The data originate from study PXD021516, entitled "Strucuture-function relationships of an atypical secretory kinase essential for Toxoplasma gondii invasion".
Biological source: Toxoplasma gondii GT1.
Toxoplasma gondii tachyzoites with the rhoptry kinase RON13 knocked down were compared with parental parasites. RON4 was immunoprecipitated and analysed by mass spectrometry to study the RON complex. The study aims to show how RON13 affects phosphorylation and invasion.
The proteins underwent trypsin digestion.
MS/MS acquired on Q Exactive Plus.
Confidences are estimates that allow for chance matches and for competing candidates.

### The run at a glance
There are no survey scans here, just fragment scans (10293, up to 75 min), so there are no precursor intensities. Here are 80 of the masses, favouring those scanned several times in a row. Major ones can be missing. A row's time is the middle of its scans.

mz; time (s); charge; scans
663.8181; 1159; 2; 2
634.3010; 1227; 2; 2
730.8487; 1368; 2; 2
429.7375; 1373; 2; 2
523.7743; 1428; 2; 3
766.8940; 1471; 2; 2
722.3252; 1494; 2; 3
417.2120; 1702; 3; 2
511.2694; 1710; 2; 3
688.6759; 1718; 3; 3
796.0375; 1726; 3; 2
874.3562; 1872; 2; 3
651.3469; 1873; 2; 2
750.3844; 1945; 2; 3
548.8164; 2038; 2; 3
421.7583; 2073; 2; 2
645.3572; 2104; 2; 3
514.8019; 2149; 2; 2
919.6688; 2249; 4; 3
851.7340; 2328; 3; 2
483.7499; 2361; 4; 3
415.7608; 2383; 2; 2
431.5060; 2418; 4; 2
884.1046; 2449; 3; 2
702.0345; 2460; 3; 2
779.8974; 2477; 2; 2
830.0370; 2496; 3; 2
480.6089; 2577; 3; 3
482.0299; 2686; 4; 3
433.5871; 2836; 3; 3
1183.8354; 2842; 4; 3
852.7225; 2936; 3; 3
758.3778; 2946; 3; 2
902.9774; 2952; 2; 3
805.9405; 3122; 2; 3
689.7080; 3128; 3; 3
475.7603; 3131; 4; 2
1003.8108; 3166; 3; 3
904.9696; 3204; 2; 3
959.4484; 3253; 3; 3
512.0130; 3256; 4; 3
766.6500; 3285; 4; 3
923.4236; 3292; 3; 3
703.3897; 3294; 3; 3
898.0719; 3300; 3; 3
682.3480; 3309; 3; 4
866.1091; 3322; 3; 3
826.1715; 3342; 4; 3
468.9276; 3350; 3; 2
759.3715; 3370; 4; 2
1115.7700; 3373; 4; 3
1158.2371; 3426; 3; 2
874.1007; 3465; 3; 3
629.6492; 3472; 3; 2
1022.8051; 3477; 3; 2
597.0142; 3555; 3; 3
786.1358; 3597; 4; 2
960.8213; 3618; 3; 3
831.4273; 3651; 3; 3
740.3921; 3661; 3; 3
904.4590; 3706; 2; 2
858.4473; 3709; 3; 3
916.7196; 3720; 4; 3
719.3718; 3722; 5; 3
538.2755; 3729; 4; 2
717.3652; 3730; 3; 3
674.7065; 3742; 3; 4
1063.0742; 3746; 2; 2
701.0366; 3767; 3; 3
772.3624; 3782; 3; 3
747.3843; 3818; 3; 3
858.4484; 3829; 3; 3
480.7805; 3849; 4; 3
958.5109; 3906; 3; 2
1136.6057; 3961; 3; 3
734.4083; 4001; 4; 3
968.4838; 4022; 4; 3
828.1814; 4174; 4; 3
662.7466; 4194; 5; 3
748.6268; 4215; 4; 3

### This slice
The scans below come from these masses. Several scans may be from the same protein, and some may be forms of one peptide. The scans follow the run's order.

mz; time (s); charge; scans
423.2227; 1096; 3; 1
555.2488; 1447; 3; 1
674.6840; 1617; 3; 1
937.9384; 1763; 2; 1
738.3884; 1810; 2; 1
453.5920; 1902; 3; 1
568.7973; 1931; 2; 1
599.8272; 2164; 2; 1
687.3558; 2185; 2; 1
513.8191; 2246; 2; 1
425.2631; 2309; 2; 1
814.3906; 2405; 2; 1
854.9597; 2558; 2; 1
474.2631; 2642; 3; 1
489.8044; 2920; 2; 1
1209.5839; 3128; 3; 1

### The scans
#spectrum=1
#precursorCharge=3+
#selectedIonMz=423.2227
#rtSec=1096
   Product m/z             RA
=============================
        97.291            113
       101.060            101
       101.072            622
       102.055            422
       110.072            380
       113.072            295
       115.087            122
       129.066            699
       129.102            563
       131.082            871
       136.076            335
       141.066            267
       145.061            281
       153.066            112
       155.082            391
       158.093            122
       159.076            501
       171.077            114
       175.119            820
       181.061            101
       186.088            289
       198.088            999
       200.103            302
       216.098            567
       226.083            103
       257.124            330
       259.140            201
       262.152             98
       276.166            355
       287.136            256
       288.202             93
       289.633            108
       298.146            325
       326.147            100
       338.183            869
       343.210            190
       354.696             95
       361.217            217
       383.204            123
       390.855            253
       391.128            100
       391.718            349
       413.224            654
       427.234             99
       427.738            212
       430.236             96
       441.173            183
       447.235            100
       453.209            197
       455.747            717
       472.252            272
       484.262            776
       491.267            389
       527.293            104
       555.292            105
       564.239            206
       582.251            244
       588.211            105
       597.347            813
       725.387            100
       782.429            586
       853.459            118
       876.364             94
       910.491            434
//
Explained peaks: 175.12 (y(1)), 276.17 (y(2)), 413.22 (y(3)), 484.26 (y(4)), 597.35 (y(5)), 782.43 (y(7)), 391.72 (y(7)++), 853.46 (y(8)), 427.23 (y(8)++), 910.49 (y(9)), 455.75 (y(9)++), 491.27 (y(10)++), 555.29 (y(12)++), 159.08 (b(2)), 216.10 (b(3)), 287.14 (b(4)), 158.09 (y(1)-NH3), 259.14 (y(2)-NH3), 354.70 (y(6)-NH3++), 383.20 (y(7)-NH3++), 447.24 (y(9)-NH3++), 141.07 (b(2)-H2O), 198.09 (b(3)-H2O), 131.08 (a(2)), 129.07 (int GA), 145.06 (int SG), 186.09 (int GQ), 200.10 (int GAA), 257.12 (int AGQ), 101.07 (Q immonium), 110.07 (H immonium)
Best hit: ASGAAGAGQLAHTR (high, 99%)
From: Coatomer subunit gamma (TGGT1_273370, S7V3E5)

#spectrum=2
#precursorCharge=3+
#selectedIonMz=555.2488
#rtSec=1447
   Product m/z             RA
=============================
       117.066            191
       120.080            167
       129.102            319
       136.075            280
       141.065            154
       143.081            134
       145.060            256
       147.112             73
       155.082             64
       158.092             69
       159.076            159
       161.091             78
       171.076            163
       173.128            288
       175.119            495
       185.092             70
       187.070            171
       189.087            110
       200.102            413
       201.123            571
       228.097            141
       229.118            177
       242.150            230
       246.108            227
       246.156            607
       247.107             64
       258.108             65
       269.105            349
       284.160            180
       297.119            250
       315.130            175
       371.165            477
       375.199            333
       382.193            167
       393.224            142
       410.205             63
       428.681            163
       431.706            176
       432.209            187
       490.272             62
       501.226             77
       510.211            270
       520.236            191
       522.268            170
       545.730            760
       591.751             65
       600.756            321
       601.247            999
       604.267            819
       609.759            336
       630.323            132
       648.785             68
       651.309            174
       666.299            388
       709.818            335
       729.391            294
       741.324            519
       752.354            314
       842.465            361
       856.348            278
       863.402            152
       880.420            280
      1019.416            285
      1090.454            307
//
Explained peaks: 175.12 (y(1)), 246.16 (y(2)), 375.20 (y(3)), 604.27 (y(6)), 741.32 (y(7)), 371.17 (y(7)++), 856.35 (y(8)), 428.68 (y(8)++), 1019.42 (y(9)), 510.21 (y(9)++), 1090.45 (y(10)), 545.73 (y(10)++), 609.76 (y(11)++), 666.30 (y(12)++), 709.82 (y(13)++), 145.06 (b(2)), 246.11 (b(3)), 158.09 (y(1)-NH3), 600.76 (y(11)-H2O++), 601.25 (y(11)-NH3++), 228.10 (b(3)-H2O), 315.13 (b(4)-H2O), 117.07 (a(2)), 141.07 (int GT-H2O), 159.08 (int GT), 161.09 (int TS-CO), 171.08 (int TS-H2O), 173.13 (int SL-CO), 189.09 (int TS), 200.10 (int QA), 201.12 (int SL), 242.15 (int LQ), 136.08 (Y immonium)
Best hit: SGTSLQAYDHGGDEAR (high, 99%)
From: Coatomer subunit gamma (TGGT1_273370, S7V3E5)

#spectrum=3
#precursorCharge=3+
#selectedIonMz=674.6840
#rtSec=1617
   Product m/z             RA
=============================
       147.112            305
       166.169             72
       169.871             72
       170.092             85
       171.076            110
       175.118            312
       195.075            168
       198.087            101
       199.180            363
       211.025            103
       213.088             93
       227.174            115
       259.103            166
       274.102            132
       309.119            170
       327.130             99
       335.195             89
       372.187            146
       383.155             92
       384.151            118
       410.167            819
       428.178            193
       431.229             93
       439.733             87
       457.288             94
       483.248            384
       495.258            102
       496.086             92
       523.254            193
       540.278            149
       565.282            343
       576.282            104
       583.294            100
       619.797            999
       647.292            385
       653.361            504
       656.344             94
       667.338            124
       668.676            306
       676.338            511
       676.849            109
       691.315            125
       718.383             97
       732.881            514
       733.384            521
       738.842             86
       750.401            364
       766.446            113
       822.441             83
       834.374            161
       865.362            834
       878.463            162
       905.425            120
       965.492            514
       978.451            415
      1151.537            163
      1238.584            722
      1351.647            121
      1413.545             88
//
Explained peaks: 147.11 (y(1)), 335.20 (y(3)), 565.28 (y(5)), 750.40 (y(7)), 878.46 (y(9)), 439.73 (y(9)++), 965.49 (y(10)), 483.25 (y(10)++), 1151.54 (y(12)), 576.28 (y(12)++), 1238.58 (y(13)), 619.80 (y(13)++), 676.34 (y(14)++), 732.88 (y(15)++), 733.38 (y(7)-NH3), 667.34 (y(14)-H2O++), 198.09 (b(2)-H2O), 327.13 (b(3)-NH3), 428.18 (b(4)-NH3), 540.28 (b(5)-H2O), 653.36 (b(6)-H2O), 766.45 (b(7)-H2O), 668.68 (precursor-H2O+++), 199.18 (int IL-CO), 227.17 (int IL), 274.10 (int SGE)
Best hit: QSQTILISGESGAGKTESTK (high, 99%)
From: Myosin F (TGGT1_278870, S7UZI5)

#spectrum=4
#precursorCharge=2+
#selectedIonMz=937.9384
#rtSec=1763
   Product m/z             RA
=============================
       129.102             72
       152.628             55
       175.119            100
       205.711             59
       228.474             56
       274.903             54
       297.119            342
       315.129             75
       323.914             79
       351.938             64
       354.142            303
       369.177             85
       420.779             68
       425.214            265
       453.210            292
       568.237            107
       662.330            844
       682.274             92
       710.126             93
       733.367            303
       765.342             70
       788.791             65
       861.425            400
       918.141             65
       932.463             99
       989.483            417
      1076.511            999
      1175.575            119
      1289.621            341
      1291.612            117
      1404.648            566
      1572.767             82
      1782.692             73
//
Explained peaks: 175.12 (y(1)), 662.33 (y(6)), 733.37 (y(7)), 861.43 (y(9)), 932.46 (y(10)), 989.48 (y(11)), 1076.51 (y(12)), 1175.58 (y(13)), 1289.62 (y(15)), 1404.65 (y(16)), 315.13 (b(3)), 297.12 (b(3)-H2O), 354.14 (b(4)-H2O), 453.21 (b(5)-H2O), 568.24 (b(6)-H2O), 682.27 (b(8)-H2O)
Best hit: EGQGVDGGVSGAGAAPTAMSR (high, 99%)
From: Coatomer subunit gamma (TGGT1_273370, S7V3E5)

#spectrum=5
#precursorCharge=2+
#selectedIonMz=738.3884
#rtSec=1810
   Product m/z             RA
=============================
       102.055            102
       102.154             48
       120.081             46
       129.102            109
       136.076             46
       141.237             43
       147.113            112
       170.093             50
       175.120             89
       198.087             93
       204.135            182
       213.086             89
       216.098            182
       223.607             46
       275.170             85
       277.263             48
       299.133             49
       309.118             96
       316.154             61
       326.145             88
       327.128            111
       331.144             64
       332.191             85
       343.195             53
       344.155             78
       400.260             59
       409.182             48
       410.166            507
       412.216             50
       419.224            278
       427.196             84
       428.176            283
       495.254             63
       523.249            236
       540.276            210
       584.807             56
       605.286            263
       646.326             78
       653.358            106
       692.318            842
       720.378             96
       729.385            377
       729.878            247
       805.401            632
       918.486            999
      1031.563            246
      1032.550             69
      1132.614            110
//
Against scan 3, this peptide measures about 546.27 Da lighter. The peaks in common include scan 3's y(1). Shifted by that mass: scan 3's y(7) to 204.14 (y(2) here), y(9) to 332.19 (y(4) here), y(10) to 419.22 (y(5) here), y(13) to 692.32 (y(8) here).
Explained peaks: 147.11 (y(1)), 204.14 (y(2)), 275.17 (y(3)), 332.19 (y(4)), 419.22 (y(5)), 605.29 (y(7)), 692.32 (y(8)), 805.40 (y(9)), 918.49 (y(10)), 1031.56 (y(11)), 1132.61 (y(12)), 216.10 (b(2)), 344.16 (b(3)), 129.10 (y(1)-H2O), 198.09 (b(2)-H2O), 326.15 (b(3)-H2O), 327.13 (b(3)-NH3), 427.20 (b(4)-H2O), 428.18 (b(4)-NH3), 540.28 (b(5)-H2O), 653.36 (b(6)-H2O), 729.39 (precursor-H2O++), 729.88 (precursor-NH3++), 343.20 (int QTI), 102.06 (E immonium)
Best hit: QSQTILISGESGAGK (high, 99%)
From: Myosin F (TGGT1_278870, S7UZI5)

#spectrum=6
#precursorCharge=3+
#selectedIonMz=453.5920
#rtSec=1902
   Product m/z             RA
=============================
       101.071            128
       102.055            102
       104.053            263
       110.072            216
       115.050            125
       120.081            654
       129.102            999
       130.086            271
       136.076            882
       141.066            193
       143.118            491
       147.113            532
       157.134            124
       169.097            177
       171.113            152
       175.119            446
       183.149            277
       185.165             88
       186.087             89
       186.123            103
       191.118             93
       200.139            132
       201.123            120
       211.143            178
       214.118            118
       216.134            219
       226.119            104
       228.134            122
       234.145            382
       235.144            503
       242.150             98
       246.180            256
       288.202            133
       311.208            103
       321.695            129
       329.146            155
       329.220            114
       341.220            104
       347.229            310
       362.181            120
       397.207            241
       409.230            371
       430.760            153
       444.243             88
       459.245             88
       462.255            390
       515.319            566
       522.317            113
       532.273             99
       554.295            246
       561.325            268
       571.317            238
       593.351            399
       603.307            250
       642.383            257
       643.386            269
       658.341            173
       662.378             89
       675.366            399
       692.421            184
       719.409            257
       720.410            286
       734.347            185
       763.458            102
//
Explained peaks: 147.11 (y(1)), 234.15 (y(2)), 347.23 (y(3)), 462.26 (y(4)), 561.33 (y(5)), 675.37 (y(6)), 216.13 (b(2)), 329.22 (b(3)), 571.32 (b(5)), 129.10 (y(1)-H2O), 130.09 (y(1)-NH3), 444.24 (y(4)-H2O), 658.34 (y(6)-NH3), 311.21 (b(3)-H2O), 554.30 (b(5)-NH3), 329.15 (int NVD), 101.07 (Q immonium)
Best hit: SKLQNLNVDLSK (high, 99%)
From: Coatomer subunit gamma (TGGT1_273370, S7V3E5)

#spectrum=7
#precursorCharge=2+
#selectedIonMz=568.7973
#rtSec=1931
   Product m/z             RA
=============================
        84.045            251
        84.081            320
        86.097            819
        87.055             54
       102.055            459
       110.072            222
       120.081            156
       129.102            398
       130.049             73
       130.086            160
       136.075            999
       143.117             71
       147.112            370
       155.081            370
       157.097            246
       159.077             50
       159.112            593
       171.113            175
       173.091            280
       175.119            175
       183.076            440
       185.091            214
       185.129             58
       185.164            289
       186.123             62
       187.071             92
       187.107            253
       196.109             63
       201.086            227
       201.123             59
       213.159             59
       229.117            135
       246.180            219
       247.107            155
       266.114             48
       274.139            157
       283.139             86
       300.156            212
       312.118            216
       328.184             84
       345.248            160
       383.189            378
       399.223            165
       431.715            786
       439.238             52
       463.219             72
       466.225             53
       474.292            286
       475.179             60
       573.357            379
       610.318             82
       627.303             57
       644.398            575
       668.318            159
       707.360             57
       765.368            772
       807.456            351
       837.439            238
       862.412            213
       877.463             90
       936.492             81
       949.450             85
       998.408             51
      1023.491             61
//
Explained peaks: 147.11 (y(1)), 246.18 (y(2)), 345.25 (y(3)), 474.29 (y(4)), 573.36 (y(5)), 644.40 (y(6)), 807.46 (y(7)), 936.49 (y(8)), 201.09 (b(2)), 129.10 (y(1)-H2O), 130.09 (y(1)-NH3), 183.08 (b(2)-H2O), 312.12 (b(3)-H2O), 475.18 (b(4)-H2O), 102.06 (a(1)), 173.09 (a(2)), 300.16 (int AVE), 328.18 (int VEV), 399.22 (int AVEV), 463.22 (int EYAV), 84.05 (E-H2O immonium), 84.08 (K-NH3 immonium), 136.08 (Y immonium)
Best hit: EAEYAVEVVK (high, 99%)
From: Coatomer subunit gamma (TGGT1_273370, S7V3E5)

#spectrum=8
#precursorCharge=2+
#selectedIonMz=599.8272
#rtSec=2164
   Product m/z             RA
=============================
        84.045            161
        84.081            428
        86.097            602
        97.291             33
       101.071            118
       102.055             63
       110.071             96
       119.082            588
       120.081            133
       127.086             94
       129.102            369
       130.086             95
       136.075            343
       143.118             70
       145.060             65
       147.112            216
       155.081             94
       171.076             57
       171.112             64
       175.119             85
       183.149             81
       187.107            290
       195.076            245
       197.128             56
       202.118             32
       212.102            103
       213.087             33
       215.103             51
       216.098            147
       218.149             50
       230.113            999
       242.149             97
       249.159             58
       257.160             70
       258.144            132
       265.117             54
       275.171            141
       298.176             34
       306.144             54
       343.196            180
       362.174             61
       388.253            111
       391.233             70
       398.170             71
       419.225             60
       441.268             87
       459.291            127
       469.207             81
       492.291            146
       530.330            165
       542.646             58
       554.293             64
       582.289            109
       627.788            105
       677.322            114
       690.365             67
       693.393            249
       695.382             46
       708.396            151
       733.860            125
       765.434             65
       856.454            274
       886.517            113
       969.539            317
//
Explained peaks: 147.11 (y(1)), 275.17 (y(2)), 388.25 (y(3)), 459.29 (y(4)), 530.33 (y(5)), 693.39 (y(6)), 856.45 (y(7)), 969.54 (y(8)), 230.11 (b(2)), 343.20 (b(3)), 129.10 (y(1)-H2O), 130.09 (y(1)-NH3), 257.16 (y(2)-H2O), 258.14 (y(2)-NH3), 212.10 (b(2)-H2O), 213.09 (b(2)-NH3), 202.12 (a(2)), 242.15 (int QL), 306.14 (int YAA), 398.17 (int YYA), 419.23 (int YAAL), 469.21 (int YYAA), 84.05 (Q-NH3 immonium), 84.08 (K-NH3 immonium), 86.10 (L/I immonium), 101.07 (Q immonium), 136.08 (Y immonium)
Best hit: TQLYYAALQK (high, 99%)
From: Coatomer subunit gamma (TGGT1_273370, S7V3E5)

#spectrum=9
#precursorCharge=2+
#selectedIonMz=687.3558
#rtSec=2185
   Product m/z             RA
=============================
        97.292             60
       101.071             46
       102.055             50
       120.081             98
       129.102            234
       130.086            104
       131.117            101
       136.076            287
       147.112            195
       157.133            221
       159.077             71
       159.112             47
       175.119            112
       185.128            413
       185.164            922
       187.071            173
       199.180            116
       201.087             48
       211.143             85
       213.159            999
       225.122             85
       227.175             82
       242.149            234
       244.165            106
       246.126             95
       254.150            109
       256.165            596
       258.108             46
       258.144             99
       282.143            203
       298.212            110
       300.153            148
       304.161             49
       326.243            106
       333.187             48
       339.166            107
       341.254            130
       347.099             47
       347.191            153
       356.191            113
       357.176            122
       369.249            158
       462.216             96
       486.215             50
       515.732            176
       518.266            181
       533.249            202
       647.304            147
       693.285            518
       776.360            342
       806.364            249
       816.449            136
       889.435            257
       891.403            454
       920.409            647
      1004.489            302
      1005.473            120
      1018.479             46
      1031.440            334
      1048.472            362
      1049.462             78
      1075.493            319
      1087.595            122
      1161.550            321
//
Explained peaks: 147.11 (y(1)), 347.19 (y(3)), 462.22 (y(4)), 533.25 (y(5)), 693.29 (y(6)), 806.36 (y(7)), 920.41 (y(8)), 1048.47 (y(9)), 1161.55 (y(10)), 213.16 (b(2)), 326.24 (b(3)), 129.10 (y(1)-H2O), 130.09 (y(1)-NH3), 258.14 (y(2)-H2O), 1031.44 (y(9)-NH3), 515.73 (y(9)-H2O++), 185.16 (a(2)), 159.08 (int AD-CO), 187.07 (int AD), 199.18 (int LI-CO), 201.09 (int AE), 227.18 (int LI), 242.15 (int IQ), 258.11 (int ADA), 347.10 (int C(cam)AD), 356.19 (int IQN), 101.07 (Q immonium), 102.06 (E immonium)
Best hit: VLIQNLC(cam)ADAEK (high, 99%)
From: Vacuolar import/degradation Vid27 C-terminal domain-containing protein (TGGT1_252510, S7UNE0)

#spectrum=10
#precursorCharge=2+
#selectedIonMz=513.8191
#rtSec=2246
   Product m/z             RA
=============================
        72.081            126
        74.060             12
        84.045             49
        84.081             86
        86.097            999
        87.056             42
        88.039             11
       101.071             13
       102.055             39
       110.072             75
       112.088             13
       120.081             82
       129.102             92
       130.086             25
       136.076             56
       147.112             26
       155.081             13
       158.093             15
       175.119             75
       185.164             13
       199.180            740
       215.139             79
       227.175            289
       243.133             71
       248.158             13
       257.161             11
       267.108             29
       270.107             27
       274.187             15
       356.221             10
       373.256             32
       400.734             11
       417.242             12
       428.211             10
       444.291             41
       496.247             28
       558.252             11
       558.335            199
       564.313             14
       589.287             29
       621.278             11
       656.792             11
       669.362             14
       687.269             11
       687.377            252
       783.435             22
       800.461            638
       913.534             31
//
Explained peaks: 175.12 (y(1)), 274.19 (y(2)), 373.26 (y(3)), 444.29 (y(4)), 558.34 (y(5)), 687.38 (y(6)), 800.46 (y(7)), 400.73 (y(7)++), 227.18 (b(2)), 158.09 (y(1)-NH3), 257.16 (y(2)-NH3), 669.36 (y(6)-H2O), 783.44 (y(7)-NH3), 199.18 (a(2)), 215.14 (int LE-CO), 243.13 (int LE), 428.21 (int LENA), 72.08 (V immonium), 84.05 (E-H2O immonium), 86.10 (L/I immonium), 87.06 (N immonium), 102.06 (E immonium), 112.09 (R-NH3 immonium)
Best hit: LILENAVVR (high, 99%)
From: Coatomer subunit gamma (TGGT1_273370, S7V3E5)

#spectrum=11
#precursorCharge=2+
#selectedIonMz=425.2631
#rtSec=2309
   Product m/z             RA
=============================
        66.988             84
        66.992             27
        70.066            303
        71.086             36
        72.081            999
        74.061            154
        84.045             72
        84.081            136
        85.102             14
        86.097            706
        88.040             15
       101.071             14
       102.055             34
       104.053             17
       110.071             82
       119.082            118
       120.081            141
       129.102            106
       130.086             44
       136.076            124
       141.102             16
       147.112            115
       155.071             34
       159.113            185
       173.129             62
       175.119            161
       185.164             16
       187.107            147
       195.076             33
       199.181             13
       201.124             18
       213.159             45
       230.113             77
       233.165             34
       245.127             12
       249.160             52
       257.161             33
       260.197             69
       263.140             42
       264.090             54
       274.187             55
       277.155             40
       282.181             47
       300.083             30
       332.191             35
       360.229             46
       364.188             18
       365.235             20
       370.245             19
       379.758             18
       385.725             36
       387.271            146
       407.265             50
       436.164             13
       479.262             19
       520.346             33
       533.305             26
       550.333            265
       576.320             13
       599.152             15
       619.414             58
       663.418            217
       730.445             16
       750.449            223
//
Explained peaks: 175.12 (y(1)), 274.19 (y(2)), 387.27 (y(3)), 550.33 (y(4)), 663.42 (y(5)), 750.45 (y(6)), 187.11 (b(2)), 257.16 (y(2)-NH3), 370.25 (y(3)-NH3), 533.31 (y(4)-NH3), 282.18 (b(3)-H2O), 159.11 (a(2)), 173.13 (int SL-CO), 185.16 (int LV-CO), 201.12 (int SL), 213.16 (int LV), 249.16 (int LY-CO), 277.16 (int LY), 364.19 (int SLY), 72.08 (V immonium), 86.10 (L/I immonium), 136.08 (Y immonium)
Best hit: VSLYLVR (high, 99%)
From: Vacuolar import/degradation Vid27 C-terminal domain-containing protein (TGGT1_252510, S7UNE0)

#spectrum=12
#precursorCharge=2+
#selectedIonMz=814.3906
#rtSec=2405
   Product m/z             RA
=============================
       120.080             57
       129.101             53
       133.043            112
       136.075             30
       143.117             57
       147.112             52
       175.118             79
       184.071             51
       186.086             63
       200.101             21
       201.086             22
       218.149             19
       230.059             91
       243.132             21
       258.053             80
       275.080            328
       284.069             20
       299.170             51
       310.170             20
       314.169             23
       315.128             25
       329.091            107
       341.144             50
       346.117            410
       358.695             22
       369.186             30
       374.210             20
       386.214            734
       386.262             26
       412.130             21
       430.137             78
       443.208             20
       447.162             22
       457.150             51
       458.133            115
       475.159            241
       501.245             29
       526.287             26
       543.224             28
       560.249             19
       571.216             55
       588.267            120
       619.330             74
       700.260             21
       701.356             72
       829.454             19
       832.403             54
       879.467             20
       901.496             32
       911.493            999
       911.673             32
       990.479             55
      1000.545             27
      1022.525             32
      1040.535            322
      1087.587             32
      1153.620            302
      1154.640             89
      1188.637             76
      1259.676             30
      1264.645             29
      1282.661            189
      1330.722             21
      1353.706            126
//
Explained peaks: 175.12 (y(1)), 386.21 (y(3)), 501.25 (y(4)), 588.27 (y(5)), 701.36 (y(6)), 911.49 (y(8)), 1040.54 (y(9)), 1153.62 (y(10)), 1282.66 (y(11)), 1353.71 (y(12)), 275.08 (b(2)), 346.12 (b(3)), 475.16 (b(4)), 369.19 (y(3)-NH3), 1022.53 (y(9)-H2O), 1264.65 (y(11)-H2O), 258.05 (b(2)-NH3), 329.09 (b(3)-NH3), 457.15 (b(4)-H2O), 458.13 (b(4)-NH3), 571.22 (b(5)-NH3), 700.26 (b(6)-NH3), 133.04 (a(1)), 447.16 (a(4)), 186.09 (int NA), 201.09 (int AE), 243.13 (int EL), 314.17 (int AEL), 315.13 (int NAE), 526.29 (int PLLSD)
Best hit: C(cam)NAELEPLLSDPNR (high, 99%)
From: Coatomer subunit gamma (TGGT1_273370, S7V3E5)
Apparently also in the isolation window: GIQAATSHLLGTNFAK [z=2] - 147.11 (y(1)), 218.15 (y(2)), 299.17 (b(3)), 879.47 (b(9)), 1087.59 (y(10)), 1188.64 (y(11)), 1259.68 (y(12))

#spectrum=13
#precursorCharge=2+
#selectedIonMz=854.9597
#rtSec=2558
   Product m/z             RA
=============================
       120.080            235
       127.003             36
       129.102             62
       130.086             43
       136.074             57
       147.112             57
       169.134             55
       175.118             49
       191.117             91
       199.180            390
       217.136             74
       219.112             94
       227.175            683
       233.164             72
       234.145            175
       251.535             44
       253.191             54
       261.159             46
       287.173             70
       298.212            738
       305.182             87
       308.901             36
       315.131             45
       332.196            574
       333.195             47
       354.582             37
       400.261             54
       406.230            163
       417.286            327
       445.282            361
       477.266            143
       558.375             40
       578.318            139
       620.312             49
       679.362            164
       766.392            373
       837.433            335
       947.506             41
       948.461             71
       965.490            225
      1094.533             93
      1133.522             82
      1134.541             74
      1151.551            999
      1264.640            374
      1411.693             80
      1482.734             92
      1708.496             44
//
Explained peaks: 147.11 (y(1)), 234.15 (y(2)), 305.18 (y(3)), 406.23 (y(4)), 477.27 (y(5)), 578.32 (y(6)), 679.36 (y(7)), 766.39 (y(8)), 837.43 (y(9)), 965.49 (y(10)), 1094.53 (y(11)), 1151.55 (y(12)), 1264.64 (y(13)), 1411.69 (y(14)), 1482.73 (y(15)), 227.18 (b(2)), 298.21 (b(3)), 445.28 (b(4)), 129.10 (y(1)-H2O), 130.09 (y(1)-NH3), 287.17 (y(3)-H2O), 948.46 (y(10)-NH3), 1134.54 (y(12)-NH3), 199.18 (a(2)), 417.29 (a(4)), 191.12 (int AF-CO), 219.11 (int AF), 233.16 (int FL-CO), 261.16 (int FL), 315.13 (int GEQ), 332.20 (int LAF), 120.08 (F immonium)
Best hit: ILAFLGEQASTTATASK (high, 99%)
From: Coatomer subunit gamma (TGGT1_273370, S7V3E5)

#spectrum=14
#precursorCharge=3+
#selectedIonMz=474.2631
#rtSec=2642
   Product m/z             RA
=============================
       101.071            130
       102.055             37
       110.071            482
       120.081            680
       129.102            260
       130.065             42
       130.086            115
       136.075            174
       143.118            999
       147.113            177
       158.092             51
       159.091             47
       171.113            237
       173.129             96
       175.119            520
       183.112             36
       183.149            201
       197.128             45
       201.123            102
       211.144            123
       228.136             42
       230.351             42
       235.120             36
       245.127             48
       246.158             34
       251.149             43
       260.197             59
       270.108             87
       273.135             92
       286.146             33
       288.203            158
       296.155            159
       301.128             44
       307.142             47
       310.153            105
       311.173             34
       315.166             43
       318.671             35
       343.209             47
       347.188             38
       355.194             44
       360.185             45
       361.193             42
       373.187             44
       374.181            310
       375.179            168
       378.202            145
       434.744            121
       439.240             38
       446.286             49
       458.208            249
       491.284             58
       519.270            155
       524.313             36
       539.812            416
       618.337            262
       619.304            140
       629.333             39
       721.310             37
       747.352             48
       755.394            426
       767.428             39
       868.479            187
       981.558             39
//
Explained peaks: 175.12 (y(1)), 288.20 (y(2)), 519.27 (y(4)), 618.34 (y(5)), 755.39 (y(6)), 378.20 (y(6)++), 868.48 (y(7)), 434.74 (y(7)++), 981.56 (y(8)), 491.28 (y(8)++), 539.81 (y(9)++), 171.11 (b(2)), 228.14 (b(3)), 158.09 (y(1)-NH3), 143.12 (a(2)), 183.15 (int PL-CO), 211.14 (int PL), 251.15 (int LH), 270.11 (int GDP), 110.07 (H immonium)
Best hit: GLGDPLLHVC(cam)ALR (high, 99%)
From: Vacuolar import/degradation Vid27 C-terminal domain-containing protein (TGGT1_252510, S7UNE0)

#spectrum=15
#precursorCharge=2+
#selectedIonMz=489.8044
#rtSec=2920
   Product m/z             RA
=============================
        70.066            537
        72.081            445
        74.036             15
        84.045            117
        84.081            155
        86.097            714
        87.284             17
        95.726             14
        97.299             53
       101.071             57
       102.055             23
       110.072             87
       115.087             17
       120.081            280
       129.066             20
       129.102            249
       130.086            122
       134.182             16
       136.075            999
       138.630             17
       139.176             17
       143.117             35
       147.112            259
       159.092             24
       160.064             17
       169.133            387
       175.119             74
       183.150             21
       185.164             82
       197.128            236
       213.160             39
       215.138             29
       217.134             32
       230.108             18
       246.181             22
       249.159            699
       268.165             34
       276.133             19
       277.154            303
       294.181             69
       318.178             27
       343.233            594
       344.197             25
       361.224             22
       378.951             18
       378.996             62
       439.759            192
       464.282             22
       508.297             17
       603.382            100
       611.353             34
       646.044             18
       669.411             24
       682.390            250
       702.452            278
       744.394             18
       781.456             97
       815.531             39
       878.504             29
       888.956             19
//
Explained peaks: 147.11 (y(1)), 246.18 (y(2)), 343.23 (y(3)), 603.38 (y(5)), 702.45 (y(6)), 815.53 (y(7)), 277.15 (b(2)), 129.10 (y(1)-H2O), 130.09 (y(1)-NH3), 249.16 (a(2)), 169.13 (int PV-CO), 185.16 (int LV-CO), 197.13 (int PV), 213.16 (int LV), 344.20 (int FPV), 70.07 (P immonium), 72.08 (V immonium), 84.08 (K-NH3 immonium), 86.10 (L/I immonium), 120.08 (F immonium), 136.08 (Y immonium)
Best hit: YLVLFPVK (high, 99%)
From: Vacuolar import/degradation Vid27 C-terminal domain-containing protein (TGGT1_252510, S7UNE0)

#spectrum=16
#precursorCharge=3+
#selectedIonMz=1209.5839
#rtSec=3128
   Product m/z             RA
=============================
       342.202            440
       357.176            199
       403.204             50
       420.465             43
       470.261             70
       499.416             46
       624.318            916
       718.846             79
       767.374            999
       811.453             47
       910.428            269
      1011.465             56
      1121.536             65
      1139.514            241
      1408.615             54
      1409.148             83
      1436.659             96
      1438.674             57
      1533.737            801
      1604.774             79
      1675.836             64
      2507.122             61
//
Explained peaks: 624.32 (y(5)), 1011.47 (y(10)), 1139.51 (y(12)), 718.85 (y(15)++), 1533.74 (y(16)), 767.37 (y(16)++), 1604.77 (y(17)), 342.20 (b(3)), 811.45 (b(7)), 357.18 (int LQD), 470.26 (int LLQD)
Best hit: DLLLQDLSAGDASSPAYAYAAPPSLGAGGASDPSHQR (fairly high, 90%)
From: Coatomer subunit gamma (TGGT1_273370, S7V3E5)

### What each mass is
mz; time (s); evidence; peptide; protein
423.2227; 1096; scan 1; ASGAAGAGQLAHTR; Coatomer subunit gamma (S7V3E5)
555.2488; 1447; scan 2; SGTSLQAYDHGGDEAR; Coatomer subunit gamma (S7V3E5)
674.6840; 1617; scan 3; QSQTILISGESGAGKTESTK; Myosin F (S7UZI5)
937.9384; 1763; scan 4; EGQGVDGGVSGAGAAPTAMSR; Coatomer subunit gamma (S7V3E5)
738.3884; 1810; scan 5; QSQTILISGESGAGK; Myosin F (S7UZI5)
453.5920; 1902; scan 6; SKLQNLNVDLSK; Coatomer subunit gamma (S7V3E5)
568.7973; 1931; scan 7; EAEYAVEVVK; Coatomer subunit gamma (S7V3E5)
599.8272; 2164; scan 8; TQLYYAALQK; Coatomer subunit gamma (S7V3E5)
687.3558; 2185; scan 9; VLIQNLC(cam)ADAEK; Vacuolar import/degradation Vid27 C-terminal domain-containing protein (S7UNE0)
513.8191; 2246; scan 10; LILENAVVR; Coatomer subunit gamma (S7V3E5)
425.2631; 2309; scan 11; VSLYLVR; Vacuolar import/degradation Vid27 C-terminal domain-containing protein (S7UNE0)
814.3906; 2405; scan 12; C(cam)NAELEPLLSDPNR; Coatomer subunit gamma (S7V3E5)
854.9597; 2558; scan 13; ILAFLGEQASTTATASK; Coatomer subunit gamma (S7V3E5)
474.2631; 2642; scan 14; GLGDPLLHVC(cam)ALR; Vacuolar import/degradation Vid27 C-terminal domain-containing protein (S7UNE0)
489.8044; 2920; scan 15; YLVLFPVK; Vacuolar import/degradation Vid27 C-terminal domain-containing protein (S7UNE0)
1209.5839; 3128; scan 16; DLLLQDLSAGDASSPAYAYAAPPSLGAGGASDPSHQR; Coatomer subunit gamma (S7V3E5)

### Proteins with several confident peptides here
- Scans 1, 2, 4, 6, 7, 8, 10, 12, 13 and 16: 10 peptides of Coatomer subunit gamma (TGGT1_273370, S7V3E5). These scans cover residues 9-20, 255-291, 380-393, 510-526, 535-543, 583-592, 696-725, 750-770 and 806-815 of its 1044 residues.
- Scans 3 and 5: 2 peptides of Myosin F (TGGT1_278870, S7UZI5). These scans cover residues 194-213 of its 1953 residues.
- Scans 9, 11, 14 and 15: 4 peptides of Vacuolar import/degradation Vid27 C-terminal domain-containing protein (TGGT1_252510, S7UNE0). These scans cover residues 42-48, 137-148, 577-589 and 601-608 of its 726 residues.